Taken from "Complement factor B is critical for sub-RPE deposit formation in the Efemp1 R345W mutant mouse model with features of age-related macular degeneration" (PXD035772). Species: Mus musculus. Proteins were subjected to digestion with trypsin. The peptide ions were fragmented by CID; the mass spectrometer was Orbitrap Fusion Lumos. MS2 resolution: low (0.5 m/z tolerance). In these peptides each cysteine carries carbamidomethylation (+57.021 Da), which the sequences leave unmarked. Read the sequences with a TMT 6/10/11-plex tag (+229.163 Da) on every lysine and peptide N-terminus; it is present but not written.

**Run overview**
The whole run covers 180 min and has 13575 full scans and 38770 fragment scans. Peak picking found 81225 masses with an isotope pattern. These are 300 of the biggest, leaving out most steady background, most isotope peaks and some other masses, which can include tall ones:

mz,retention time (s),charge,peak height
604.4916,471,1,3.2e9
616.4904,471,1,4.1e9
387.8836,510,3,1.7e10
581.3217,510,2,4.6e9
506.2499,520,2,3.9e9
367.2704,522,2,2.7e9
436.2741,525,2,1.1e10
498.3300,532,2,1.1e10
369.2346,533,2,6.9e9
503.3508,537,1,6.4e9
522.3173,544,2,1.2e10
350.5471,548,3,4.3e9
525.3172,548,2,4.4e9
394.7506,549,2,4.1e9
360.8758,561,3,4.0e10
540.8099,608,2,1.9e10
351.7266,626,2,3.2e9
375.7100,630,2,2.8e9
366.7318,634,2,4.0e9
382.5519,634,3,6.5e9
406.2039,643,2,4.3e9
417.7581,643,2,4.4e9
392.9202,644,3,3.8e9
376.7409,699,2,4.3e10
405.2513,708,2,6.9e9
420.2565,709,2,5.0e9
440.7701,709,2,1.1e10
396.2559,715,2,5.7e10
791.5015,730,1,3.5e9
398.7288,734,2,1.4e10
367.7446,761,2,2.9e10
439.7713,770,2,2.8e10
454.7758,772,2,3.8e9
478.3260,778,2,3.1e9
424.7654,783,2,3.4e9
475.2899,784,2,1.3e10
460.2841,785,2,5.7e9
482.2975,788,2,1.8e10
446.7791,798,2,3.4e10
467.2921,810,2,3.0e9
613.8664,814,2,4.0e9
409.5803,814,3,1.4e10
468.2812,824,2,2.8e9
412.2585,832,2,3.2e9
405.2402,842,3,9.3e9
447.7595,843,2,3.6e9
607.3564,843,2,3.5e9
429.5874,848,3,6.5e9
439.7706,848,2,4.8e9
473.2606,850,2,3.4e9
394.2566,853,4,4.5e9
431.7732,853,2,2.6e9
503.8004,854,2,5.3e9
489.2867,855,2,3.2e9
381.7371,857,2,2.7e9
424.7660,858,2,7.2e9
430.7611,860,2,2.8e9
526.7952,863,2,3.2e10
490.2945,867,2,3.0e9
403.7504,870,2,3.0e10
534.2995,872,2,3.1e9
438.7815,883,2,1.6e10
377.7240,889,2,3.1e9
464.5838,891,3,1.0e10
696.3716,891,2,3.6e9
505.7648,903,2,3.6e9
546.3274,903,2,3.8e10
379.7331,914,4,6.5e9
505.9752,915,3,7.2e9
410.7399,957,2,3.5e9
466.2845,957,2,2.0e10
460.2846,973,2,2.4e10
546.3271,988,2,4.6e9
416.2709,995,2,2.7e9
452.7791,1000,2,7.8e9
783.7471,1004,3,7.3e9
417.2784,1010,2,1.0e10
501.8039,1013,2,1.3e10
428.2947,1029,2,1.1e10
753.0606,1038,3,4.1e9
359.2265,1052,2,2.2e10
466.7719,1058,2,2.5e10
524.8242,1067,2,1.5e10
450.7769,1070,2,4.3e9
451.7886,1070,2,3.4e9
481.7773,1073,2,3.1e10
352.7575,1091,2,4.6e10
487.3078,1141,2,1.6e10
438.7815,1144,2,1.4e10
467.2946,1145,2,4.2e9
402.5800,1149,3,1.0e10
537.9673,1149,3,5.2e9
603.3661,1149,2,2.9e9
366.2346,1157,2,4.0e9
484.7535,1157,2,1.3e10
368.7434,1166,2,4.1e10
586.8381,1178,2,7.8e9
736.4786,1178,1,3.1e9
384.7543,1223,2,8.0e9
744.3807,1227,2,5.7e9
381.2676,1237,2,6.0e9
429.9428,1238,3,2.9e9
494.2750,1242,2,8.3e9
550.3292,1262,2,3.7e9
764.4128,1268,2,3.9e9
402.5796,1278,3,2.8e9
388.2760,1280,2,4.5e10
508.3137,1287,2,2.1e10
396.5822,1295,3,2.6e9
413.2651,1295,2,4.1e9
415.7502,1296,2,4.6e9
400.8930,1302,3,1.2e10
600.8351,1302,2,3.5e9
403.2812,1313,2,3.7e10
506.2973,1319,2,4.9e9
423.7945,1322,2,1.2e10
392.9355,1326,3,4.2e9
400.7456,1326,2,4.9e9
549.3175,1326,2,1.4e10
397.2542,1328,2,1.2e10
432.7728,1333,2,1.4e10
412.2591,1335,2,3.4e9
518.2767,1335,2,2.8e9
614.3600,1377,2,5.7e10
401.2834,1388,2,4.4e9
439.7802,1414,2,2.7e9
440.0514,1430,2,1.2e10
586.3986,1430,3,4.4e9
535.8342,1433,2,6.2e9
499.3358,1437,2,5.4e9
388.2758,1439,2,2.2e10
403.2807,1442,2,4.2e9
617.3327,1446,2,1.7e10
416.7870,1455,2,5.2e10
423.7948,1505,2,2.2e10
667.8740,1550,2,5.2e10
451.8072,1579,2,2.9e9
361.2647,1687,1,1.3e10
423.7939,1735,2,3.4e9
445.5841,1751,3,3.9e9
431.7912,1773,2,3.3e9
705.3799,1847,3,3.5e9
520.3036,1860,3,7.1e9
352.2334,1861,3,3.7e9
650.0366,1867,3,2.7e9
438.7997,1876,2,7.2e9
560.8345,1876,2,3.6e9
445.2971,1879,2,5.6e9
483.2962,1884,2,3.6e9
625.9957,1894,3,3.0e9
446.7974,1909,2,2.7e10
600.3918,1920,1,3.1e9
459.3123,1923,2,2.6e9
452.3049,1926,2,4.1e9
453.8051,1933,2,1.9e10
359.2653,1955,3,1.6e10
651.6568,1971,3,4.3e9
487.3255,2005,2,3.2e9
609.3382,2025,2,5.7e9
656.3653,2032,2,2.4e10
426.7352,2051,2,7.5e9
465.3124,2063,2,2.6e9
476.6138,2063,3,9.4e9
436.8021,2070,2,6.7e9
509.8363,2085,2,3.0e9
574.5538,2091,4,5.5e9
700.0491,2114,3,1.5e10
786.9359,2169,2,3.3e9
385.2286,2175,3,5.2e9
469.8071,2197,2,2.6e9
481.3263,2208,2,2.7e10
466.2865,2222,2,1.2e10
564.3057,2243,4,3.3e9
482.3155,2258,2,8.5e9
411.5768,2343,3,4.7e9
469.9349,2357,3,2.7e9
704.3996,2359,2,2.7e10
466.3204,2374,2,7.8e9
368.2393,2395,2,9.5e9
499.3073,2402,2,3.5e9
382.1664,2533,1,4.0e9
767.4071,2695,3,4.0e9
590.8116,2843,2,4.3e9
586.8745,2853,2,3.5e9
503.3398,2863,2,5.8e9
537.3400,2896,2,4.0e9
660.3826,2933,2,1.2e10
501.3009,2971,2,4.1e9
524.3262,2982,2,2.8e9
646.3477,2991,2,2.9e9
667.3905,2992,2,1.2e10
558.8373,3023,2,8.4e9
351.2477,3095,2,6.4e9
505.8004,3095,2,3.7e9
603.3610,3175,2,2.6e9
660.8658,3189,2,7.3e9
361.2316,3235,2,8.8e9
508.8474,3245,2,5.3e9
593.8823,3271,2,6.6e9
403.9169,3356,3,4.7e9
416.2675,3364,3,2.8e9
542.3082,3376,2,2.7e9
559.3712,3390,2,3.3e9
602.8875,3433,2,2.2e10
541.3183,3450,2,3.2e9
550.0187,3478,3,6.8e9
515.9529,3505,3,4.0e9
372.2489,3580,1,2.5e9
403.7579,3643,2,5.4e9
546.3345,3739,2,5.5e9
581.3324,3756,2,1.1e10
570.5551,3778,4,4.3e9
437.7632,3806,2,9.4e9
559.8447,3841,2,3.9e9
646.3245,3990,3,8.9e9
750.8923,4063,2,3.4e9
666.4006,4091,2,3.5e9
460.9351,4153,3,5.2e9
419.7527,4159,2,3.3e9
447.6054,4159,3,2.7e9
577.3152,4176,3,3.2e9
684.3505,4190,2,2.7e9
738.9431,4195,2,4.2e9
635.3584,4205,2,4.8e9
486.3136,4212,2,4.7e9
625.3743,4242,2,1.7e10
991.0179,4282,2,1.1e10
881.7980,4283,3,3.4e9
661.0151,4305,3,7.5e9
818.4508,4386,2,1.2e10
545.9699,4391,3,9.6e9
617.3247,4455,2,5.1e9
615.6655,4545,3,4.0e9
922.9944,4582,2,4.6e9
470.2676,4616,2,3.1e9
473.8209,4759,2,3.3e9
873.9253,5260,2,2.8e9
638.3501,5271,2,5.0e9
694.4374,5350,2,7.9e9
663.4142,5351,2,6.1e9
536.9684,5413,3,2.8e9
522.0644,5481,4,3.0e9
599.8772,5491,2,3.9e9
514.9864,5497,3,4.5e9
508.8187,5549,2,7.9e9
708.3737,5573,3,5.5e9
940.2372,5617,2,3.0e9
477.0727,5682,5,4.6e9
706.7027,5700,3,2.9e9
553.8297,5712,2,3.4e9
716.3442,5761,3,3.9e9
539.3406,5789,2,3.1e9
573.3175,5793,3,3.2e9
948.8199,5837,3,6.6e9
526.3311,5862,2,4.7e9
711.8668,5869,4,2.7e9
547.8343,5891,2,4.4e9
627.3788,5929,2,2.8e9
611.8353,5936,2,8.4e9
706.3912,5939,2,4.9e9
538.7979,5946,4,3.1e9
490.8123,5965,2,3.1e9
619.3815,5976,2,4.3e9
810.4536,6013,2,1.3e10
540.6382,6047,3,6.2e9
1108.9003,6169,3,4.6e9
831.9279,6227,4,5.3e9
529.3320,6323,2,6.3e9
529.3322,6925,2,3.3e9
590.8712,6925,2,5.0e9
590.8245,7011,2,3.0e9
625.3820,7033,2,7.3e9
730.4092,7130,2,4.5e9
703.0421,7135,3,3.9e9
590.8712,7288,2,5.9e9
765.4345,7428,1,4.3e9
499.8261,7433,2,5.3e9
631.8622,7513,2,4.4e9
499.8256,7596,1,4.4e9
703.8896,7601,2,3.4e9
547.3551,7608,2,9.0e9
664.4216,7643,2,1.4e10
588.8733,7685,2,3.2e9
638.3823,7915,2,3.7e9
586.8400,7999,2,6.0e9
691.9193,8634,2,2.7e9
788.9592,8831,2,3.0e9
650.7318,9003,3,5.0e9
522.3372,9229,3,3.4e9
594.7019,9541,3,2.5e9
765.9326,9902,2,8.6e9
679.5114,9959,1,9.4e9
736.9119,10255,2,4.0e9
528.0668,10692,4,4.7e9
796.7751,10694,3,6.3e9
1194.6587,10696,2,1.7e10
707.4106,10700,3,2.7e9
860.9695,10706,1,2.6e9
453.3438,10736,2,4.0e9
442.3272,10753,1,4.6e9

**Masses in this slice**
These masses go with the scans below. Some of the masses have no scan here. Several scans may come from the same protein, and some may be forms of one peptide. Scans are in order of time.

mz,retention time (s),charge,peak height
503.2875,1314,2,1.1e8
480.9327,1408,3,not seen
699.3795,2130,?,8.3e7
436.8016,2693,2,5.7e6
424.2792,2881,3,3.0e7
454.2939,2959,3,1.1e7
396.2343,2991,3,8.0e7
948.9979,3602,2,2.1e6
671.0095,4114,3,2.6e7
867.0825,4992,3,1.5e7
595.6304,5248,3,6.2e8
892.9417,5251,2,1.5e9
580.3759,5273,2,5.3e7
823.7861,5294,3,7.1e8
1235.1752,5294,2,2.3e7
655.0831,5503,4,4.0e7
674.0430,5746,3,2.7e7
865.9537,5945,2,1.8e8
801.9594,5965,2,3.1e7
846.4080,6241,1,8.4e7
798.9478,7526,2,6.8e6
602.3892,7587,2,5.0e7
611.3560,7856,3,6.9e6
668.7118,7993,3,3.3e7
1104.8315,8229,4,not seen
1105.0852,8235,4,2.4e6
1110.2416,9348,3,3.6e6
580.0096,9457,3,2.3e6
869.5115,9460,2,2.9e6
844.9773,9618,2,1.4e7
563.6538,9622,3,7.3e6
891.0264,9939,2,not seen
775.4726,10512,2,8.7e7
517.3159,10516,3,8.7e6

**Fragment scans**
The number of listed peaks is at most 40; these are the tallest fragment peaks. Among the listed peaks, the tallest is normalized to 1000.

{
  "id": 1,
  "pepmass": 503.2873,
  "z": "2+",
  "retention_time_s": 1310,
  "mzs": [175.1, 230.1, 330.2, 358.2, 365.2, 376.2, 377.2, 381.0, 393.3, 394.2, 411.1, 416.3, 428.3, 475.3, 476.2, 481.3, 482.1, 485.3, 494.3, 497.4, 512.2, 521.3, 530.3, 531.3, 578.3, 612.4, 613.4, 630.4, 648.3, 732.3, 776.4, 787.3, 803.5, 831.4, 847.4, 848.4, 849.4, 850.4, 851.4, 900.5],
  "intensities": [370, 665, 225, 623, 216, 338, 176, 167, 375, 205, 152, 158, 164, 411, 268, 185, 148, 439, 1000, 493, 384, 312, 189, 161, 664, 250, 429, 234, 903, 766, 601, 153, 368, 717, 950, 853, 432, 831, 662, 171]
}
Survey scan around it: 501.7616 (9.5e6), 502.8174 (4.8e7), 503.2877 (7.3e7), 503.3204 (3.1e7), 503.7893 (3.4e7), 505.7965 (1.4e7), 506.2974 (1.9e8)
Peak identities: 494.3 prec-H2O++ | 648.3 y6+ | 732.3 b5+ | 831.4 b6+ | 578.3 b3+ | 358.2 b1+ | 485.3 y5+ | 175.1 y1+ | 521.3 b2+ | 330.2 a1+ | 428.3 y4+ | 411.1 y4-NH3+
Proposed peptide: QYGPGVR
Reliability: almost certain
Other possibilities: none
Protein: F-box only protein 50 (Nccrp1, G3X9C2)

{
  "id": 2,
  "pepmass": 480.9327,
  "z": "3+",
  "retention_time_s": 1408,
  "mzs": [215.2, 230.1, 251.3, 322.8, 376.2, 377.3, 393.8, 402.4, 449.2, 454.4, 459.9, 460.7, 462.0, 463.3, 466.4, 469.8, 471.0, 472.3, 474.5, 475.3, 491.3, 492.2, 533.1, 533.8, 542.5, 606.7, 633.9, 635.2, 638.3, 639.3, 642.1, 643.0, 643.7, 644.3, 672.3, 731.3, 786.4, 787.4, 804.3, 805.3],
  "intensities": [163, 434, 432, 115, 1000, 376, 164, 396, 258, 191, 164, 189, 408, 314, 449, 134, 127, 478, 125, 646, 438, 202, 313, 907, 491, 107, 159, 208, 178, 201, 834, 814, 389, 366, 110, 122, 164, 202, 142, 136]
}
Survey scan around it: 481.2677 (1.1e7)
Peak identities: 376.2 y1+ | 475.3 prec-H2O+++ | 491.3 y2+ | 251.3 b2++ | 402.4 b5++ | 533.1 b7++ | 638.3 y3+ | 471.0 y6++
Proposed peptide: RDTSNFDK
Reliability: highly likely
Other possibilities: none
Protein: Protein kinase C beta type (Prkcb, P68404)

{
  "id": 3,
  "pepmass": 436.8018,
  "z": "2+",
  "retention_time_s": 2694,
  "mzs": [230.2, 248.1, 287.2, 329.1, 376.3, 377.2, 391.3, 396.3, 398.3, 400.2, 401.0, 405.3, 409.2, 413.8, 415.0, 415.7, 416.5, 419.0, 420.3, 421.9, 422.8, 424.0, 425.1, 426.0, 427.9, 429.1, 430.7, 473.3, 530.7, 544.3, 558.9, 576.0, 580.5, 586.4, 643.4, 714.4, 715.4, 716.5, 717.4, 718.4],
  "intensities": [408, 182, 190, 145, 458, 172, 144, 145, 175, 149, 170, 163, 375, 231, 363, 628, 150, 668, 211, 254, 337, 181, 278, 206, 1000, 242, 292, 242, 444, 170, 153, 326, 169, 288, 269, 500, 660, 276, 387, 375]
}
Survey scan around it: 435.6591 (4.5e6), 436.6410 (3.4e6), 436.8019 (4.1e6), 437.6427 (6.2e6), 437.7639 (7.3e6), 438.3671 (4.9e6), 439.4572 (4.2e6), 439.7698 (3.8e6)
Peak identities: no ion series assigned
Proposed peptide: unidentified

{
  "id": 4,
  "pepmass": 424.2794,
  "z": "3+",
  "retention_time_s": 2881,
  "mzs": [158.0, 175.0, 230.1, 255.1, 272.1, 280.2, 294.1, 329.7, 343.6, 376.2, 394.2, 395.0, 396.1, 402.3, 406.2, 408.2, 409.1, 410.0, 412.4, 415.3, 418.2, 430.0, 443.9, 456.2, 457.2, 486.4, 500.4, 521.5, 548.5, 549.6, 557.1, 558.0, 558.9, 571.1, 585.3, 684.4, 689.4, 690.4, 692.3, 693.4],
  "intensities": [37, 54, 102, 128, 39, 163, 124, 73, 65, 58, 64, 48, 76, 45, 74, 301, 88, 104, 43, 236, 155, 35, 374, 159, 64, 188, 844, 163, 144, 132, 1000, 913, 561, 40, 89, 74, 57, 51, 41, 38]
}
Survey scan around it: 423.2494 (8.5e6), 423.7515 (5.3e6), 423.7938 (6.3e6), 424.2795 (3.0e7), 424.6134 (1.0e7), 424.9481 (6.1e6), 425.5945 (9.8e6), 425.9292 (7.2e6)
Peak identities: 500.4 b5++ | 443.9 b4++ | 408.2 b3++ | 456.2 y4+ | 418.2 prec-H2O+++ | 255.1 y2-NH3+ | 294.1 b1++ | 585.3 y5+ | 684.4 y6+ | 457.2 y4+ M+1 | 175.0 y1+ | 272.1 y2+
Proposed peptide: KVEALPR
Reliability: almost certain
Other possibilities: none
Protein: Ladinin-1 (Lad1, P57016)

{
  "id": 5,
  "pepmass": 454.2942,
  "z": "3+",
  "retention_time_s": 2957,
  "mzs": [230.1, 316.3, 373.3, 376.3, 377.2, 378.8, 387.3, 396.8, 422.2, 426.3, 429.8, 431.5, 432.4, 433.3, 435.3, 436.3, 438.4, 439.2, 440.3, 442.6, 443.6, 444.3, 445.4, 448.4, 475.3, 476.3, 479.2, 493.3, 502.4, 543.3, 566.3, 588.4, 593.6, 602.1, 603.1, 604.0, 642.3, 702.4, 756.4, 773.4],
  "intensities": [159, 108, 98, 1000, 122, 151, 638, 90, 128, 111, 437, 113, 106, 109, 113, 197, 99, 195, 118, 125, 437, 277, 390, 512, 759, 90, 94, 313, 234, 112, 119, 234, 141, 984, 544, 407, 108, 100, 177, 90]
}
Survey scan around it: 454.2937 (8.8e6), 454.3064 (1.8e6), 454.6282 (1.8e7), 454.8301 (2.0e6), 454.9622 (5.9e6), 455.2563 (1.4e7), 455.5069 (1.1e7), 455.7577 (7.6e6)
Peak identities: 376.3 y1+ | 475.3 y2+ | 387.3 b5++ | 448.4 prec-H2O+++ | 443.6 b6++ | 493.3 b7++ | 588.4 y3+ | 377.2 y1+ M+1 | 543.3 b3-NH3+ | 702.4 y4+ | 773.4 b5+ | 476.3 y2+ M+1
Proposed peptide: RSSVNLVK
Reliability: almost certain
Other possibilities: none
Protein: Heat shock 70 kDa protein 12B (Hspa12b, Q9CZJ2)

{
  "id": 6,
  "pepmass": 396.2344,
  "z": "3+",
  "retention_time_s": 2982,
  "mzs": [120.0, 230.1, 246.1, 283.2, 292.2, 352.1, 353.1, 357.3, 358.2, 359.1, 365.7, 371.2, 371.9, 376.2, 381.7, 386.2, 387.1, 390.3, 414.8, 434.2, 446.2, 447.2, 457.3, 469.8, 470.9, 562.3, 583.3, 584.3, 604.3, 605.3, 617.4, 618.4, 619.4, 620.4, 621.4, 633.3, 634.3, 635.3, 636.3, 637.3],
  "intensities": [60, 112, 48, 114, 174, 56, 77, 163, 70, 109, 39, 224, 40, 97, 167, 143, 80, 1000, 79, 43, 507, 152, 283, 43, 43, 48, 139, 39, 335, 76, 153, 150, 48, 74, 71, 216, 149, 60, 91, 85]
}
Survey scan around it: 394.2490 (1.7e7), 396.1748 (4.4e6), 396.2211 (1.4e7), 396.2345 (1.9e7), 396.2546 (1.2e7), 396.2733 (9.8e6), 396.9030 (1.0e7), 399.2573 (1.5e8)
Peak identities: 390.3 prec-H2O+++ | 446.2 y4+ | 604.3 b3+ | 457.3 b2+ | 371.2 b4++ | 292.2 y5++ | 447.2 y4+ M+1 | 583.3 y5+ | 283.2 y5-H2O++ | 359.1 y3+ | 414.8 b5++ | 605.3 b3+ M+1 | 358.2 b1+ | 120.0 Imm-F | 246.1 y2+ | 584.3 y5+ M+1 | 365.7 y6++
Proposed peptide: QVFHSLAR
Reliability: almost certain
Other possibilities: none
Protein: Cullin-associated NEDD8-dissociated protein 2 (Cand2, Q6ZQ73)

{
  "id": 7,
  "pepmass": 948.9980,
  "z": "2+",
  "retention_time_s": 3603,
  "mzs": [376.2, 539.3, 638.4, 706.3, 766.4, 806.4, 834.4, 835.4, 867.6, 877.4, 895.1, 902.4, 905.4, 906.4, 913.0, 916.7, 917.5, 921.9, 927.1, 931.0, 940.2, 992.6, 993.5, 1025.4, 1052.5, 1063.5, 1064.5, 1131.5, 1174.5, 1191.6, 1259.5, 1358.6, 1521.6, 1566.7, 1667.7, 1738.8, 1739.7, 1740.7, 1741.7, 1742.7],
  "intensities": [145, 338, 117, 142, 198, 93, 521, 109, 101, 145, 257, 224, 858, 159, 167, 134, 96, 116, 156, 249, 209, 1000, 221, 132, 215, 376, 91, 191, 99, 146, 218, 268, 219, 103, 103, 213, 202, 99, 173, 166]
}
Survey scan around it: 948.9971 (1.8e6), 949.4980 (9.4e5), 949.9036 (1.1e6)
Peak identities: 992.6 y6+ | 905.4 b6+ | 834.4 b5+ | 1063.5 y7+ | 539.3 y2+ | 1358.6 b10+ | 993.5 y6+ M+1 | 1521.6 b11+ | 1259.5 b9+ | 940.2 prec-H2O++ | 766.4 y4+ | 1131.5 b8+ | 906.4 b6+ M+1 | 1191.6 y8+ | 376.2 y1+ | 877.4 y5-H2O+ or a6+ | 706.3 b4+ | 638.4 y3+ | 835.4 b5+ M+1 | 1566.7 y11+ | 1174.5 y8-NH3+ | 806.4 a5+ | 1064.5 y7+ M+1
Proposed peptide: TSCQQAPEQVYK
Reliability: almost certain
Other possibilities: none
Protein: Cholinephosphotransferase 1 (Chpt1, Q8C025)

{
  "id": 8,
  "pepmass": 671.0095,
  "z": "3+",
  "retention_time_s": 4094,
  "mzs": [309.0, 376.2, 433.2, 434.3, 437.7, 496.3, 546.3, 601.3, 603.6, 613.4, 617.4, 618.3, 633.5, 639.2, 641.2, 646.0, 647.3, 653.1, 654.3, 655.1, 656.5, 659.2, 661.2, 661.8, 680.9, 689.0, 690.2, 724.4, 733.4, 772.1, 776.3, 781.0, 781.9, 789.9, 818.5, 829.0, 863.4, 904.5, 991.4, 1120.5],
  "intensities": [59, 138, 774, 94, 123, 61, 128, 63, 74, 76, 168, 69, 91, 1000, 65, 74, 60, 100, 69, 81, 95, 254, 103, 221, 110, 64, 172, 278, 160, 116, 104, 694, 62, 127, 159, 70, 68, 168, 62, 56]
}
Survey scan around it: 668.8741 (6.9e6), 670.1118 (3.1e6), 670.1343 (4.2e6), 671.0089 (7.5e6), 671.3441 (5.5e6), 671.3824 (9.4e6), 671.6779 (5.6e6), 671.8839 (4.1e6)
Peak identities: 433.2 y2+ | 781.0 b14-H2O++ | 724.4 b13-H2O++ | 690.2 b12++ or y5+ | 733.4 b13++ | 818.5 b15++ | 376.2 y1+ | 546.3 y3+ | 789.9 b14++ | 680.9 b12-H2O++ | 776.3 b5+ | 661.2 b11++ | 434.3 y2+ M+1 | 633.5 y4+ | 863.4 b6+ | 991.4 b8+ | 496.3 b8++ | 1120.5 b9+
Proposed peptide: VDCTASGAENSGSLGK
Reliability: almost certain
Other possibilities: none
Protein: G protein-regulated inducer of neurite outgrowth 1 (Gprin1, Q3UNH4)

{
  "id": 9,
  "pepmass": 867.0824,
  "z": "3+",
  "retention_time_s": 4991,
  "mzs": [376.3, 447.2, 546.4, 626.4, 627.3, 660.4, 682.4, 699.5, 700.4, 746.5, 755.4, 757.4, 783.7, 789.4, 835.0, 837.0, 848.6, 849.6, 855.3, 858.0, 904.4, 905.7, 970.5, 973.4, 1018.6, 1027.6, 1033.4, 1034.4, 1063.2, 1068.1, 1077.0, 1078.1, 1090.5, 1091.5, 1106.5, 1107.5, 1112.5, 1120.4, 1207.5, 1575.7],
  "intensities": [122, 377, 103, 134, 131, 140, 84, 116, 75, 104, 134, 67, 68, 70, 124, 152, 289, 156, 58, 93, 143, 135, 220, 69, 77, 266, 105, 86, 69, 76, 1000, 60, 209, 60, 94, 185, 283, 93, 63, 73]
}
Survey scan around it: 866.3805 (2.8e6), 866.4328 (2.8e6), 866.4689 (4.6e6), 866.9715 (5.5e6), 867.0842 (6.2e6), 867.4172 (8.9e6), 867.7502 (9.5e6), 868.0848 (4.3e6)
Peak identities: 1077.0 b17++ | 447.2 y2+ | 848.6 b13++ | 1112.5 b18++ | 1027.6 b16++ | 970.5 b15++ or y16-H2O++ | 1090.5 y8+ | 904.4 y6+ | 660.4 y4+ | 905.7 b14++ | 755.4 b11++ | 376.3 y1+ | 1033.4 y7+ | 746.5 b11-H2O++ | 546.4 y3+ | 1120.4 b7+ | 1034.4 y7+ M+1 | 682.4 b10-H2O++ | 1018.6 b16-H2O++ | 1068.1 b17-H2O++ | 789.4 y5+ | 973.4 b6+ | 783.7 b12++ | 757.4 b4+ | 1207.5 b8+ | 1091.5 y8+ M+1
Proposed peptide: HFQDSEFSSSQGEDENVAK
Reliability: almost certain
Other possibilities: none
Protein: Soluble lamin-associated protein of 75 kDa (Fam169a, Q5XG69)

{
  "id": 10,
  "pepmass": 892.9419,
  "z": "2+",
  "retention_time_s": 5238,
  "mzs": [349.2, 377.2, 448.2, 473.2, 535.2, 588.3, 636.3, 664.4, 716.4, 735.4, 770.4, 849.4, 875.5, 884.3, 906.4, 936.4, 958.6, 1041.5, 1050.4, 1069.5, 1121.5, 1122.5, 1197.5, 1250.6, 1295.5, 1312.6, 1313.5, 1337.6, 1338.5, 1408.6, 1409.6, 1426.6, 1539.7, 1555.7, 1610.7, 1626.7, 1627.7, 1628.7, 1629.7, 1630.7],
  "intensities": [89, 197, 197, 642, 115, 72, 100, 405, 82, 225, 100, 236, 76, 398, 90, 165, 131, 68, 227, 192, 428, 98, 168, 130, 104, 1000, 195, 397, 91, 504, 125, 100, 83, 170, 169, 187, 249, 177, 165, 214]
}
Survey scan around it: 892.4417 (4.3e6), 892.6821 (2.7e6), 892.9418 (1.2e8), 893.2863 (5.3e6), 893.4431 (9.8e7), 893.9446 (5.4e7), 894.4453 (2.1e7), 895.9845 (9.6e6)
Peak identities: 1312.6 b10+ | 473.2 y4+ | 1408.6 y13+ | 1121.5 y10+ | 664.4 b4+ | 884.3 prec-H2O++ | 1337.6 y12+ | 849.4 b6+ | 1050.4 y9+ | 735.4 b5+ | 448.2 b2+ | 377.2 b1+ | 1313.5 b10+ M+1 | 1069.5 b8+ | 1610.7 b13+ | 1197.5 b9+ | 936.4 y8+ | 1250.6 y11+ | 535.2 b3+ | 1295.5 b10-NH3+ | 636.3 a4+ | 1426.6 b11+ | 1122.5 y10+ M+1 | 1338.5 y12+ M+1 | 906.4 b7+ | 349.2 a1+ | 1539.7 b12+ | 716.4 y6+ | 588.3 y5+ | 1041.5 a8+
Proposed peptide: FASEANGYQDNIAR
Reliability: almost certain
Other possibilities: none
Protein: Desmin (Des, P31001)

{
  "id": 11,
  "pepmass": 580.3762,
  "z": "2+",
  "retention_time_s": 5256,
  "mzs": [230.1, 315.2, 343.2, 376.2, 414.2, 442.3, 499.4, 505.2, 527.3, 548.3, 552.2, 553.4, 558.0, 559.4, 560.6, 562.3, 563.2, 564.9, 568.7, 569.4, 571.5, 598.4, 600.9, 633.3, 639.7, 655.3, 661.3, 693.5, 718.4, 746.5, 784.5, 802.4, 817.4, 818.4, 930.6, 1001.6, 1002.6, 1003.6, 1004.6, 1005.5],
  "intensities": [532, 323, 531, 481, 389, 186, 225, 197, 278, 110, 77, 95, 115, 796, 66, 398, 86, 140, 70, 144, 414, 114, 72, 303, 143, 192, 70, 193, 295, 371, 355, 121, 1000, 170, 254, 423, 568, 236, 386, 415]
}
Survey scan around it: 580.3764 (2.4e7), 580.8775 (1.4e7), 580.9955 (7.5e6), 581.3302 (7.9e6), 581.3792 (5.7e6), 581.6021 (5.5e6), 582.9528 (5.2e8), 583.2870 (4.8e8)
Peak identities: 817.4 y6+ | 343.2 b1+ | 376.2 y1+ | 571.5 prec-H2O++ | 562.3 y3+ | 784.5 b6+ | 315.2 a1+ | 633.3 y4+ | 527.3 b3+ | 499.4 a3+ | 505.2 y2+ | 655.3 b5+ | 818.4 y6+ M+1 | 598.4 b4+ | 563.2 y3+ M+1
Proposed peptide: LLAAGEK
Reliability: about even
Other possibilities: LALAGEK (less likely); LVGVEGK (less likely)
Protein: Uncharacterized protein (Gypc, Q3TRT9), if the peptide is right

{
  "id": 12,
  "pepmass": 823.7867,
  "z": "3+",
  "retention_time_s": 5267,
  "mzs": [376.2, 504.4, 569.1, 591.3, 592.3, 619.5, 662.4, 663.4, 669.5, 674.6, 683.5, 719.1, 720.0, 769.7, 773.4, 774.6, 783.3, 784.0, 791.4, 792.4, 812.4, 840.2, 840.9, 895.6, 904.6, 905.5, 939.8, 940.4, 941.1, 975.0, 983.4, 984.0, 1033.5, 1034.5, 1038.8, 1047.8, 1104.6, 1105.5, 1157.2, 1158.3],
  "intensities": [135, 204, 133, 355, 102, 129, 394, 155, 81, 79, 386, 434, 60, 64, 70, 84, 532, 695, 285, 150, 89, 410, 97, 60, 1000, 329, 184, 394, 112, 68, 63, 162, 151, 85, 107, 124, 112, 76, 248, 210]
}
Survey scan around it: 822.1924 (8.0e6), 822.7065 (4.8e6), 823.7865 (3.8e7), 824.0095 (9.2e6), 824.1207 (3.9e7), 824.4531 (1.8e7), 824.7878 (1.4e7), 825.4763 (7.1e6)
Peak identities: 904.6 b11++ or y6+ | 783.3 b9++ | 719.1 b8++ | 840.2 b10++ | 662.4 y4+ | 940.4 b12++ | 683.5 b7++ | 591.3 y3+ | 791.4 y5+ | 504.4 y2+ or b4++ | 984.0 b13++ | 663.4 y4+ M+1 | 1033.5 y7+ | 792.4 y5+ M+1 | 376.2 y1+ | 569.1 b5++ | 619.5 b6++ | 1047.8 b14++ or y14-H2O++ | 1104.6 y8+ | 592.3 y3+ M+1 | 1034.5 y7+ M+1 | 774.6 b9-H2O++ | 1105.5 y8+ M+1 | 773.4 y5-H2O+ | 895.6 b11-H2O++
Proposed peptide: QKYEETQAELEASQK
Reliability: almost certain
Other possibilities: none
Protein: Myosin-4 (Myh4, Q5SX39)

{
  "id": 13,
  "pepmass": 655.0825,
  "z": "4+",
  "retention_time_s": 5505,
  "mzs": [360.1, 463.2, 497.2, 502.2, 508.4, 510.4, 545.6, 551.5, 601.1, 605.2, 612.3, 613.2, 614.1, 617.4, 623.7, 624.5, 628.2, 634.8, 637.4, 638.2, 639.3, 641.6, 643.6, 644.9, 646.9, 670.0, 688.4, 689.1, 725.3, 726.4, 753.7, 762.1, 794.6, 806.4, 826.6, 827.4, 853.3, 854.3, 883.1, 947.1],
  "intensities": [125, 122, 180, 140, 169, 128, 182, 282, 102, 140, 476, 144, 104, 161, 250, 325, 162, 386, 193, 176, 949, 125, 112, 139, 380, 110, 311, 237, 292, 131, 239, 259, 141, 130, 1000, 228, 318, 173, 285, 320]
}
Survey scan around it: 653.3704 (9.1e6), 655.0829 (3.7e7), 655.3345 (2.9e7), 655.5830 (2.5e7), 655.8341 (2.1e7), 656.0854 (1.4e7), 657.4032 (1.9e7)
Peak identities: 826.6 b10++ | 612.3 y5+ | 947.1 b12++ | 853.3 y7+ | 688.4 b8++ | 725.3 y6+ | 883.1 b11++ | 762.1 b9++ | 497.2 y4+ | 854.3 y7+ M+1 | 613.2 y5+ M+1 | 726.4 y6+ M+1 | 510.4 b5++ | 360.1 y3+
Proposed peptide: KMEGDLNEM[Oxidation]EIQLN[Deamidated]HANR
Reliability: highly likely
Other possibilities: none
Protein: Myosin-4 (Myh4, Q5SX39) (or a close relative)

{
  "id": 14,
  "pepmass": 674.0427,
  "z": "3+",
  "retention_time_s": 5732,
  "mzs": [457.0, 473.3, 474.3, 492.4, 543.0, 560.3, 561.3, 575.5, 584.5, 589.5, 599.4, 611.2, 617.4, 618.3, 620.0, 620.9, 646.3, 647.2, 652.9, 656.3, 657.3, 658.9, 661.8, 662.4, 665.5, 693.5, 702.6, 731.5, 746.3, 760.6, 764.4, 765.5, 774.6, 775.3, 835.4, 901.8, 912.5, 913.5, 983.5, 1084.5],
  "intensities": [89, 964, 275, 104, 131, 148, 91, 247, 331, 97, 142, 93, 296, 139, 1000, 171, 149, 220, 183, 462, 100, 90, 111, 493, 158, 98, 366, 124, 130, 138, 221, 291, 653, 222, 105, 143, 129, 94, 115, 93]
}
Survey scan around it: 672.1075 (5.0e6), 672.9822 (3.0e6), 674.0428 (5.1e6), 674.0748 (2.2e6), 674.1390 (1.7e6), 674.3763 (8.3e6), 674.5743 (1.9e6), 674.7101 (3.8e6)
Peak identities: 620.0 b11-H2O++ | 473.3 y2+ | 774.6 b14++ | 702.6 b12++ | 584.5 b10-H2O++ | 617.4 y4+ | 765.5 b14-H2O++ | 474.3 y2+ M+1 | 764.4 y5+ | 647.2 y11++ | 560.3 y3+ | 599.4 y4-H2O+ | 618.3 y4+ M+1 | 543.0 b9++ | 746.3 y5-H2O+ | 912.5 b7+ | 983.5 b8+ | 835.4 y6+ | 492.4 b8++ | 693.5 b12-H2O++ | 913.5 b7+ M+1 | 611.2 y10++ | 1084.5 b9+
Proposed peptide: SQPVSAIATTAM[Oxidation]GSPK
Reliability: almost certain
Other possibilities: none
Protein: Tenascin (Tnc, Q80YX1)

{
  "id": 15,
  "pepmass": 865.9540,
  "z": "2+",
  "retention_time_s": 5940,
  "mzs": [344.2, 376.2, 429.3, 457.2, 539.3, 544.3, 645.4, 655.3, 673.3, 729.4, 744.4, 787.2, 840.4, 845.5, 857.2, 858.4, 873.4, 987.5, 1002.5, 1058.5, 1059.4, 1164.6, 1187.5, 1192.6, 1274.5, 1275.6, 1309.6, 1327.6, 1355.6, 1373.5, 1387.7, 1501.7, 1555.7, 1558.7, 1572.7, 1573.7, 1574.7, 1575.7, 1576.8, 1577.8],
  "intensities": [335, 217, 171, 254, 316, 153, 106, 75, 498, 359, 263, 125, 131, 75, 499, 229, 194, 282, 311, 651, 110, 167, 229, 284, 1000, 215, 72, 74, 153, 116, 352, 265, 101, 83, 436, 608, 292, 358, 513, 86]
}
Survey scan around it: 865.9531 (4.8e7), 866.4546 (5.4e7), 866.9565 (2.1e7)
Peak identities: 1274.5 y8+ | 1058.5 y6+ | 857.2 prec-H2O++ | 673.3 b4+ | 729.4 y3+ | 1387.7 y9+ | 344.2 b1+ | 539.3 y2+ | 1002.5 b7+ | 1192.6 b8+ | 987.5 y5+ | 744.4 b5+ | 457.2 b2+ | 1187.5 y7+ | 858.4 y4+ | 376.2 y1+ | 1275.6 y8+ M+1 | 873.4 b6+ | 429.3 a2+ | 1164.6 a8+ | 544.3 b3+ | 1355.6 b9+ | 840.4 y4-H2O+ | 1059.4 y6+ M+1 | 645.4 a4+ | 845.5 a6+ | 655.3 b4-H2O+ | 1327.6 a9+
Proposed peptide: NISEAEEW[Trp->Kynurenin]YK
Reliability: highly likely
Other possibilities: none
Protein: Desmin (Des, P31001)

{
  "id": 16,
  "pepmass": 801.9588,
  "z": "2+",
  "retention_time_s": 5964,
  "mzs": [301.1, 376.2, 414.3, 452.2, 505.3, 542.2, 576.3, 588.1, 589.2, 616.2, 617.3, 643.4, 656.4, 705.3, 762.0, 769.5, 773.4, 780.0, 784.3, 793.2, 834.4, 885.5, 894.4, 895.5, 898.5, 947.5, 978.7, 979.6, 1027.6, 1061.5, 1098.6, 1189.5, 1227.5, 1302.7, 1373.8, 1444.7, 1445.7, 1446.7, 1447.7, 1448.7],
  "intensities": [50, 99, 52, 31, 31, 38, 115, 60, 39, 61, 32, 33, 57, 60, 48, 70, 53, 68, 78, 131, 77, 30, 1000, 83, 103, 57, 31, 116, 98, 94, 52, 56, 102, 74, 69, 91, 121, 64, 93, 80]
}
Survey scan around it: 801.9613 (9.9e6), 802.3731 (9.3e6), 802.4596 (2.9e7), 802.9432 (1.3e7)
Peak identities: 793.2 prec-H2O++ | 576.3 y3+ | 898.5 b6+ | 1227.5 b9+ | 376.2 y1+ | 1027.6 b7+ | 1061.5 y7+ | 834.4 y5+ | 1302.7 y9+ | 769.5 b5+ | 705.3 y4+ | 947.5 y6+ | 656.4 b4+ | 1189.5 y8+ | 1098.6 b8+ | 414.3 b2+ | 301.1 b1+ | 542.2 b3+ | 505.3 y2+
Proposed peptide: ALQNLEEAEK
Reliability: almost certain
Other possibilities: none
Protein: Tropomyosin alpha-4 chain (Tpm4, Q6IRU2)

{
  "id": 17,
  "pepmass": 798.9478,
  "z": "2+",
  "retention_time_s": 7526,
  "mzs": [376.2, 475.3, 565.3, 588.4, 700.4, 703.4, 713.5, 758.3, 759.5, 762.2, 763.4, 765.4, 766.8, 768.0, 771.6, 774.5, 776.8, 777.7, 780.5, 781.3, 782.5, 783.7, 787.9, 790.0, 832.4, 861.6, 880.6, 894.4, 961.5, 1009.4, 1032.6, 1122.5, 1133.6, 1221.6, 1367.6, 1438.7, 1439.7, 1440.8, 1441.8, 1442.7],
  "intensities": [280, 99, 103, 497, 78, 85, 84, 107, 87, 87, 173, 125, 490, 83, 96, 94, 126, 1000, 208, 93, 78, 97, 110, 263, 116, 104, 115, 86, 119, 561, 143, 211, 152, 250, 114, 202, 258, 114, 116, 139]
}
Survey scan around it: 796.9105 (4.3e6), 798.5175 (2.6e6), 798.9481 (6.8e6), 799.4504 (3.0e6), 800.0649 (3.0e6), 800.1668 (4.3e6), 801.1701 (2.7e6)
Peak identities: 1009.4 b7+ | 588.4 y3+ | 376.2 y1+ | 790.0 prec-H2O++ | 1221.6 b9+ | 1122.5 b8+ | 1133.6 y8+ | 1032.6 y7+ | 765.4 b5+ | 961.5 y6+ | 832.4 y5+ | 565.3 b3+ | 475.3 y2+ | 894.4 b6+ | 703.4 y4+
Proposed peptide: SFTAEEDIVK
Reliability: almost certain
Other possibilities: none
Protein: AP-3 complex subunit beta-2 (Ap3b2, Q9JME5)

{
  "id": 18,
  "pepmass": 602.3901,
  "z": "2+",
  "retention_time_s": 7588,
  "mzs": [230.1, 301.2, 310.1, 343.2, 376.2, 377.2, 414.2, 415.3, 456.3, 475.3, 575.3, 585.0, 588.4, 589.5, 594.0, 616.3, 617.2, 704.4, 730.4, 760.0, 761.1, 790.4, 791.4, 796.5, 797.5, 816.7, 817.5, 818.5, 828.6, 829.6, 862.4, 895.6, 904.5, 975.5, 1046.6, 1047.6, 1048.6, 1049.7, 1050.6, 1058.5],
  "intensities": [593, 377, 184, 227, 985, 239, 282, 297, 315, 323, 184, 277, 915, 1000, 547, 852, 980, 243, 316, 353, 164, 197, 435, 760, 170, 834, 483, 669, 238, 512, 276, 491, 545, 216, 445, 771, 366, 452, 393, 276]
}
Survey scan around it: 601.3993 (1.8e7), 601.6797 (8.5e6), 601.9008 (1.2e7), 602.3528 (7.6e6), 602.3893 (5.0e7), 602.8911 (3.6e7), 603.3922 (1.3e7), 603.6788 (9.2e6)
Peak identities: 376.2 y1+ | 588.4 y3+ | 616.3 b4+ | 301.2 b1+ | 475.3 y2+ | 414.2 b2+ | 377.2 y1+ M+1 | 828.6 b6+ | 343.2 y4-H2O++ | 790.4 y5+
Proposed peptide: ALSDLVK
Reliability: highly likely
Other possibilities: none
Protein: 1-phosphatidylinositol 4,5-bisphosphate phosphodiesterase eta-2 (Plch2, A2AP18)

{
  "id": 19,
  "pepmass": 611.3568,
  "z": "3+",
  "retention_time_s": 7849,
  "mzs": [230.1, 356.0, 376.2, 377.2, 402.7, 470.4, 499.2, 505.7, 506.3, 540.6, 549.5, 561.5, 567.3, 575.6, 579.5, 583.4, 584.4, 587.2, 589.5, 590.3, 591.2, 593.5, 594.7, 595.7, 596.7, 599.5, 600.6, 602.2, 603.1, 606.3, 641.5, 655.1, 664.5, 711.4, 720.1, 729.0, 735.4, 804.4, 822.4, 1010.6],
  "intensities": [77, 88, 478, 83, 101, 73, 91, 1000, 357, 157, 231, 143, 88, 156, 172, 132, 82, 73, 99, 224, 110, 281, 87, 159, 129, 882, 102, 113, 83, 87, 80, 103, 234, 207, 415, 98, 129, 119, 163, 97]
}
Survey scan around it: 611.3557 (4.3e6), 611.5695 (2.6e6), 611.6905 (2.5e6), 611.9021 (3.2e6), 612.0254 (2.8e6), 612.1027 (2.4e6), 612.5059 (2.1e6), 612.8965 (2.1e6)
Peak identities: 505.7 b9++ | 376.2 y1+ | 720.1 b13-H2O++ | 664.5 b12++ | 549.5 b10++ | 711.4 b5+ | 822.4 y5+ | 561.5 y9++ | 735.4 y4+ | 804.4 y5-H2O+ | 729.0 b13++ | 1010.6 b9+ | 499.2 b3+ | 606.3 y3+ | 377.2 y1+ M+1 | 470.4 b8++
Proposed peptide: LVGIVGGNASETEK
Reliability: almost certain
Other possibilities: none
Protein: A-kinase anchor protein 9 (Akap9, Q70FJ1)

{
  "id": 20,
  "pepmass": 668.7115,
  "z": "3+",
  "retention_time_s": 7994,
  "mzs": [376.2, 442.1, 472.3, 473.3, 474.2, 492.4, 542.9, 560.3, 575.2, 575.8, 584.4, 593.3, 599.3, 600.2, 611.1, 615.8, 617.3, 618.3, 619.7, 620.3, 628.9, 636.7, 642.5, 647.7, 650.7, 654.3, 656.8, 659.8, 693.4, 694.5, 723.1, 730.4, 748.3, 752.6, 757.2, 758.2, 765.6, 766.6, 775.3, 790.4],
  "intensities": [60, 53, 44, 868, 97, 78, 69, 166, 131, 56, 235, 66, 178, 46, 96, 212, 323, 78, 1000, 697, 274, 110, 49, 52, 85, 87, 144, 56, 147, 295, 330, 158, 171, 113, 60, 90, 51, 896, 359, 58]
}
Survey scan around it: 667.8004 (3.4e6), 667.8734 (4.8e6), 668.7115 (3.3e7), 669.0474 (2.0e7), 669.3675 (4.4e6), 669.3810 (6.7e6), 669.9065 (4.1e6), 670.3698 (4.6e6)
Compared with scan 14, the neutral mass is about 15.99 Da lighter. Shared peaks include that scan's b8++, b9++, y2+, y3+ and y4+. Shifted by that mass, divided by the ion's charge: that scan's b12++ to 694.5, b14++ to 766.6, y5+ to 748.3.
Peak identities: 619.7 b11-H2O++ | 766.6 b14++ | 473.3 y2+ | 723.1 b13++ | 617.3 y4+ | 694.5 b12++ | 628.9 b11++ | 584.4 b10-H2O++ | 599.3 y4-H2O+ | 748.3 y5+ | 560.3 y3+ | 730.4 y5-H2O+ | 474.2 y2+ M+1 | 618.3 y4+ M+1 | 492.4 b8++ | 542.9 b9++ | 593.3 b10++ | 376.2 y1+ | 600.2 y4-H2O+ M+1
Proposed peptide: SQPVSAIATTAMGSPK
Reliability: highly likely
Other possibilities: none
Protein: Tenascin (Tnc, Q80YX1)

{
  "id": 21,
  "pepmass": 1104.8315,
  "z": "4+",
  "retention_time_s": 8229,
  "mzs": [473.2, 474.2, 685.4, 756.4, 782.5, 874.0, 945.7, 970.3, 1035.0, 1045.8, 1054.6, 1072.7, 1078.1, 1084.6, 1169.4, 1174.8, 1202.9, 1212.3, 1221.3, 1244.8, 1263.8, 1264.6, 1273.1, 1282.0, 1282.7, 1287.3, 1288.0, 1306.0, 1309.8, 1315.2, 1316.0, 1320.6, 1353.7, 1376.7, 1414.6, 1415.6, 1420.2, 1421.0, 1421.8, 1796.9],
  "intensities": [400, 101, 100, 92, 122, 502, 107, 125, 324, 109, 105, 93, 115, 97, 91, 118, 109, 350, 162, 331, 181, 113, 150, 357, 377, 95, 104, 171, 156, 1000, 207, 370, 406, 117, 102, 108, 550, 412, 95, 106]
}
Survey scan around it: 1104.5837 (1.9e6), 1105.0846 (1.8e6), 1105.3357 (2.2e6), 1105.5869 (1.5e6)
Peak identities: 1315.2 b34+++ | 874.0 b21+++ | 1353.7 b22++ or y35+++ | 473.2 y2+ | 1320.6 y34+++ | 1282.0 b33+++ | 1212.3 b31+++ | 1244.8 y32+++ or b32+++ | 1035.0 b26+++ or y17++ | 1263.8 y21++ | 970.3 y24+++ | 782.5 y5+ | 1174.8 b19++ | 1376.7 y23++ | 1045.8 b17++ | 945.7 b15++ | 1796.9 y15+ | 1054.6 b8+ | 474.2 y2+ M+1 | 685.4 y4+ or b4+ | 1084.6 y8+ | 1287.3 y33+++ | 756.4 b5+ | 1169.4 b30+++
Proposed peptide: QVVEAVQAPVQERPEAEEERDSLGPEQTSSQPLVPK selected as M+1
Reliability: highly likely
Other possibilities: none
Protein: Ladinin-1 (Lad1, P57016)

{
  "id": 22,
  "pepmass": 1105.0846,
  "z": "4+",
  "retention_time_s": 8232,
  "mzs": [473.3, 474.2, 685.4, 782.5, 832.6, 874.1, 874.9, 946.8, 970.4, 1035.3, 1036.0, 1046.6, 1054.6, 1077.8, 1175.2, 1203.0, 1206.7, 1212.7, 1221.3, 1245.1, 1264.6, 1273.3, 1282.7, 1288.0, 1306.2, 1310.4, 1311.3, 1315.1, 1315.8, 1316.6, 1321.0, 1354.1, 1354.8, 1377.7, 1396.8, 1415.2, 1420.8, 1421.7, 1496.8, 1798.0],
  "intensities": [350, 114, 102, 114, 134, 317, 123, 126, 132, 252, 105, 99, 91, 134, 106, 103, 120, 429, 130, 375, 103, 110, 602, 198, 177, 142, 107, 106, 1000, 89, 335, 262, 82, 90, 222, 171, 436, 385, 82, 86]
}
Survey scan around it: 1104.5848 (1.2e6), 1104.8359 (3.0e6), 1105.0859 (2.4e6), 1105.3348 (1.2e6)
Peak identities: 473.3 y2+ | 874.1 b21+++ | 1354.1 b22++ | 1310.4 b21++ | 832.6 b13++ | 1077.8 b27+++ | 970.4 y24+++ | 474.2 y2+ M+1 | 782.5 y5+ | 1315.1 b34+++ | 685.4 y4+ or b4+ | 1054.6 b8+
Proposed peptide: QVVEAVQAPVQERPEAEEERDSLGPEQTSSQPLVPK selected as M+2
Reliability: highly likely
Other possibilities: none
Protein: Ladinin-1 (Lad1, P57016)

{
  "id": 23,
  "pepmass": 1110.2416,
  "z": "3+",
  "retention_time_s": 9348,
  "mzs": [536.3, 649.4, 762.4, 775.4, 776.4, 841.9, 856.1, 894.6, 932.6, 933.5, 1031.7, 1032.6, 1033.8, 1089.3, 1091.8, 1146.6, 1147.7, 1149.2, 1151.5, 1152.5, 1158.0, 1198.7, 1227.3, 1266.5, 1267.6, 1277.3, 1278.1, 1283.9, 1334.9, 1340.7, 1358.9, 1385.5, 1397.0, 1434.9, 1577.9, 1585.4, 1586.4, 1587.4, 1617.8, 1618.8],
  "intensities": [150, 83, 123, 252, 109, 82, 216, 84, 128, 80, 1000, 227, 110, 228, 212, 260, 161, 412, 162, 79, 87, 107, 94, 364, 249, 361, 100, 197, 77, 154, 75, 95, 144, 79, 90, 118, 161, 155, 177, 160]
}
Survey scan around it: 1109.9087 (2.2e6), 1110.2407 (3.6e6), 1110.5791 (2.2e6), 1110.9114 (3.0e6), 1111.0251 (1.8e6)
Peak identities: 1031.7 y7+ or y15++ | 1149.2 b18++ | 1266.5 b10+ | 1277.3 y20++ | 1146.6 y8+ | 775.4 b5+ | 1267.6 b10+ M+1 | 1089.3 y16++ | 856.1 b12++ | 1091.8 b17++ | 1283.9 b21++ | 1617.8 y13+ | 1151.5 b9+ | 1147.7 y8+ M+1 | 1618.8 y13+ M+1 | 536.3 y2+ | 1397.0 b23++ | 932.6 y6+ | 762.4 y4+ | 776.4 b5+ M+1 | 1198.7 b19++ | 1385.5 y22++ | 1227.3 b20++ | 649.4 y3+ | 933.5 y6+ M+1 | 1152.5 b9+ M+1 | 1434.9 y23++ | 1334.9 y21++
Proposed peptide: TEVTDSSSDDSKPTSADDVGILICK selected as M+1
Reliability: almost certain
Other possibilities: none
Protein: Bromodomain PHD finger transcription factor (Bptf, A2A654)

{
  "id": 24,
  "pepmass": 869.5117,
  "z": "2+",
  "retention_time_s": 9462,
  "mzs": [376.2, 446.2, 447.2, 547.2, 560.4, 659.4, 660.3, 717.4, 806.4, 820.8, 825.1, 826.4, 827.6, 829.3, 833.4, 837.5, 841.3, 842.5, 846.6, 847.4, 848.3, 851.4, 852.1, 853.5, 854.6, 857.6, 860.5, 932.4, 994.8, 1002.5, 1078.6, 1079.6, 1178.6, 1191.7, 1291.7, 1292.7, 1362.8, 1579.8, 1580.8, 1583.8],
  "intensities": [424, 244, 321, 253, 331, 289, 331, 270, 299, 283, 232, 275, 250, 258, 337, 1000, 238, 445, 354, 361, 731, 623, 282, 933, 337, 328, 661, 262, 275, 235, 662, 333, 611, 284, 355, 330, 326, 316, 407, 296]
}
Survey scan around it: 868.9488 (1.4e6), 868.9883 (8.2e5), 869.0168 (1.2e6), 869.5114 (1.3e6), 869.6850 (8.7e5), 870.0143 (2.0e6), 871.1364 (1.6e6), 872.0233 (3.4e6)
Peak identities: 1078.6 y8+ | 860.5 prec-H2O++ | 1178.6 b9+ | 376.2 y1+ | 1291.7 b10+ | 560.4 y3+ | 660.3 b4+ | 1292.7 y10+ | 1362.8 b11+ | 447.2 y2+ | 806.4 y5+ | 659.4 y4+ | 1191.7 y9+ | 717.4 b5+ | 932.4 b7+ | 547.2 b3+ | 446.2 b2+
Proposed peptide: SETLGSQFVLAK
Reliability: almost certain
Other possibilities: none
Protein: Reticulon-3 (Rtn3, Q9ES97)

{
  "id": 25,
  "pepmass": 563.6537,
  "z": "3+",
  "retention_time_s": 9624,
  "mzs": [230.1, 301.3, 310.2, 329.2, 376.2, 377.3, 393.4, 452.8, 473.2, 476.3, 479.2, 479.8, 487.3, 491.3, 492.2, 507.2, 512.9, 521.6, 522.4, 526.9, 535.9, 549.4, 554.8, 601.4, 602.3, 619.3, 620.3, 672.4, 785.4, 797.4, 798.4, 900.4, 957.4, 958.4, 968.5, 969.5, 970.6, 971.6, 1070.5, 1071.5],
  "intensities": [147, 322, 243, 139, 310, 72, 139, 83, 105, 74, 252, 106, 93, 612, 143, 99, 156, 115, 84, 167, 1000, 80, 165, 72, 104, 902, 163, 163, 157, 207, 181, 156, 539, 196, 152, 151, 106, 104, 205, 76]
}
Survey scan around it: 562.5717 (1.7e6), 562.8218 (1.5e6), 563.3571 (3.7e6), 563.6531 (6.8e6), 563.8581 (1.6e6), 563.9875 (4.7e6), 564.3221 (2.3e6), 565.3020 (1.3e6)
Peak identities: 535.9 b8++ | 619.3 y3+ | 491.3 y2+ | 957.4 b7+ | 301.3 b1+ | 376.2 y1+ | 479.2 b7++ | 310.2 y3++ | 1070.5 b8+ | 958.4 b7+ M+1 | 526.9 b8-H2O++ | 672.4 b4+ | 620.3 y3+ M+1 | 785.4 b5+ | 900.4 b6+ | 492.2 y2+ M+1 | 393.4 b5++ | 473.2 y2-H2O+ | 602.3 y3-NH3+ | 452.8 y6++ | 1071.5 b8+ M+1 | 377.3 y1+ M+1 | 601.4 y3-H2O+
Proposed peptide: AEELLDGIQDK
Reliability: almost certain
Other possibilities: none
Protein: N-acetylneuraminate lyase (Npl, Q9DCJ9)

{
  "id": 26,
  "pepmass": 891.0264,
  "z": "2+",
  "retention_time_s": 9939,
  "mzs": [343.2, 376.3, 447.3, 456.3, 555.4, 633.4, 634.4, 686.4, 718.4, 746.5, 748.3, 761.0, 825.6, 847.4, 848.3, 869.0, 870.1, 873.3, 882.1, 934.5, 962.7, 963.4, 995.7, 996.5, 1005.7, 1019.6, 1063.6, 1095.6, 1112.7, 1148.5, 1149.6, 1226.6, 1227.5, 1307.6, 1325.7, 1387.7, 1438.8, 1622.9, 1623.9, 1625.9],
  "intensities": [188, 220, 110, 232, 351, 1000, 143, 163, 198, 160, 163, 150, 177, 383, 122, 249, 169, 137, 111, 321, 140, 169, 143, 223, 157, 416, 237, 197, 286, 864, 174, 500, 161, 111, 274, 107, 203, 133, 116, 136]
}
Peak identities: 633.4 y4+ | 1148.5 b8+ | 1226.6 y9+ | 847.4 y6+ or b5+ | 555.4 b3+ | 934.5 y7+ | 1325.7 y10+ | 1063.6 y8+ | 456.3 b2+ | 376.3 y1+ | 1438.8 y11+ | 718.4 b4+ | 343.2 b1+ | 1149.6 b8+ M+1 | 748.3 y5+ | 1227.5 y9+ M+1 | 634.4 y4+ M+1 | 1307.6 y10-H2O+ | 882.1 prec-H2O++ | 1387.7 b11-H2O+
Proposed peptide: LLVYESVDGTVK
Reliability: almost certain
Other possibilities: none
Protein: Tenascin (Tnc, Q80YX1)

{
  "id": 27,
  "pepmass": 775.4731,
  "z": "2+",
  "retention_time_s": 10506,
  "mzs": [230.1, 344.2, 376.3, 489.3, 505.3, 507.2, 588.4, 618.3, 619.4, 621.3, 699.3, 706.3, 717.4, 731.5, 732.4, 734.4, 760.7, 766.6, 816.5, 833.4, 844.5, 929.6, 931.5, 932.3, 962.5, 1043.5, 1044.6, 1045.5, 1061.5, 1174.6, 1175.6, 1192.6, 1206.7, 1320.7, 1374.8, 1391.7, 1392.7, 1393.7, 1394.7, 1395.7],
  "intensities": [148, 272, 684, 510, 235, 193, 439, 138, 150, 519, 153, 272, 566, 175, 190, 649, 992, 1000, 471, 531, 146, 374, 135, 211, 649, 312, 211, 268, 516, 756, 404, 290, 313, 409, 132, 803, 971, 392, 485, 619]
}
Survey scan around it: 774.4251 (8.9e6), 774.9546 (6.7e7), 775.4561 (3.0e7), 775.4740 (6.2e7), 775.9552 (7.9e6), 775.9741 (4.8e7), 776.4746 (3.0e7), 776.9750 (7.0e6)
Peak identities: 766.6 prec-H2O++ | 1174.6 b8+ | 376.3 y1+ | 734.4 b4+ | 962.5 b6+ | 717.4 y4+ | 833.4 b5+ | 621.3 b3+ | 1061.5 b7+ | 489.3 y2+ | 816.5 y5+ | 588.4 y3+ | 1175.6 b8+ M+1 | 929.6 y6+ | 1206.7 y8+ | 1043.5 y7+ | 344.2 b1+ | 706.3 a4+ | 1044.6 y7+ M+1 | 507.2 b2+ | 699.3 y4-H2O+
Proposed peptide: NYNLVEVLK
Reliability: almost certain
Other possibilities: none
Protein: Heparin cofactor 2 (Serpind1, P49182)

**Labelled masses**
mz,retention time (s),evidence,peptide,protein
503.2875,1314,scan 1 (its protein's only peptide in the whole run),QYGPGVR,Nccrp1 (rests on one peptide)
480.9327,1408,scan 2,RDTSNFDK,Prkcb
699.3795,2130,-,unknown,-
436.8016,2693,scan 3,unknown,-
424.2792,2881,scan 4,KVEALPR,Lad1
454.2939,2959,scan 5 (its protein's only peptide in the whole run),RSSVNLVK,Hspa12b (rests on one peptide)
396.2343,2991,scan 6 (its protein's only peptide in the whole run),QVFHSLAR,Cand2 (rests on one peptide)
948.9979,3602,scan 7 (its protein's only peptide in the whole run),TSCQQAPEQVYK,Chpt1 (rests on one peptide)
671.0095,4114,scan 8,VDCTASGAENSGSLGK,Gprin1
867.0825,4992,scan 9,HFQDSEFSSSQGEDENVAK,Fam169a
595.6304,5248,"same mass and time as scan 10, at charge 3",FASEANGYQDNIAR,Des
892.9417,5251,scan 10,FASEANGYQDNIAR,Des
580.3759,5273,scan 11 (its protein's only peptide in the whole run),LLAAGEK (uncertain),"Gypc, if the peptide is right (rests on one peptide)"
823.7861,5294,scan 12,QKYEETQAELEASQK,Myh4
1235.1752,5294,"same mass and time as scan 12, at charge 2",QKYEETQAELEASQK,Myh4
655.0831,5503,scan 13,KMEGDLNEM[Oxidation]EIQLN[Deamidated]HANR,Myh4 (or a close relative)
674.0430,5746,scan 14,SQPVSAIATTAM[Oxidation]GSPK,Tnc
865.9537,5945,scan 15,NISEAEEW[Trp->Kynurenin]YK,Des
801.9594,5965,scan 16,ALQNLEEAEK,Tpm4
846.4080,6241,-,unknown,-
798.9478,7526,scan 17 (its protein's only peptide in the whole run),SFTAEEDIVK,Ap3b2 (rests on one peptide)
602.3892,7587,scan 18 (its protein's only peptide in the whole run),ALSDLVK,Plch2 (rests on one peptide)
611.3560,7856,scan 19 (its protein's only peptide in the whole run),LVGIVGGNASETEK,Akap9 (rests on one peptide)
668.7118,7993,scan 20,SQPVSAIATTAMGSPK,Tnc
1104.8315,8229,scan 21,QVVEAVQAPVQERPEAEEERDSLGPEQTSSQPLVPK selected as M+1,Lad1
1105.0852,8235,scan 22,QVVEAVQAPVQERPEAEEERDSLGPEQTSSQPLVPK selected as M+2,Lad1
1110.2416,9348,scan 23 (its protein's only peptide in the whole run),TEVTDSSSDDSKPTSADDVGILICK selected as M+1,Bptf (rests on one peptide)
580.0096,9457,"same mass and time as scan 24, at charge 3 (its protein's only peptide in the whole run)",SETLGSQFVLAK,Rtn3 (rests on one peptide)
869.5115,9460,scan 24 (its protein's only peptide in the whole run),SETLGSQFVLAK,Rtn3 (rests on one peptide)
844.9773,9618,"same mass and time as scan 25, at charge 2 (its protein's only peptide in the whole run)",AEELLDGIQDK,Npl (rests on one peptide)
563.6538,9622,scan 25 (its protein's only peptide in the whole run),AEELLDGIQDK,Npl (rests on one peptide)
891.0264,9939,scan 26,LLVYESVDGTVK,Tnc
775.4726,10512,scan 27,NYNLVEVLK,Serpind1
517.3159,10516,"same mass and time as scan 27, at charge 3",NYNLVEVLK,Serpind1

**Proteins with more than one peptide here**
- Scans 4, 21 and 22: 2 peptides of Ladinin-1 (Lad1, P57016). These scans cover residues 98-133 and 135-141 of its 528 residues.
- Scans 10 and 15: 2 peptides of Desmin (Des, P31001). These scans cover residues 287-296 and 355-368 of its 469 residues.
- Scans 12 and 13: 2 peptides of Myosin-4 (Myh4, Q5SX39). These scans cover residues 1462-1476 and 1621-1638 of its 1939 residues. 1 of the peptides could also come from a close relative.
- Scans 14, 20 and 26: 2 peptides of Tenascin (Tnc, Q80YX1). These scans cover residues 1608-1623 and 1827-1838 of its 2110 residues.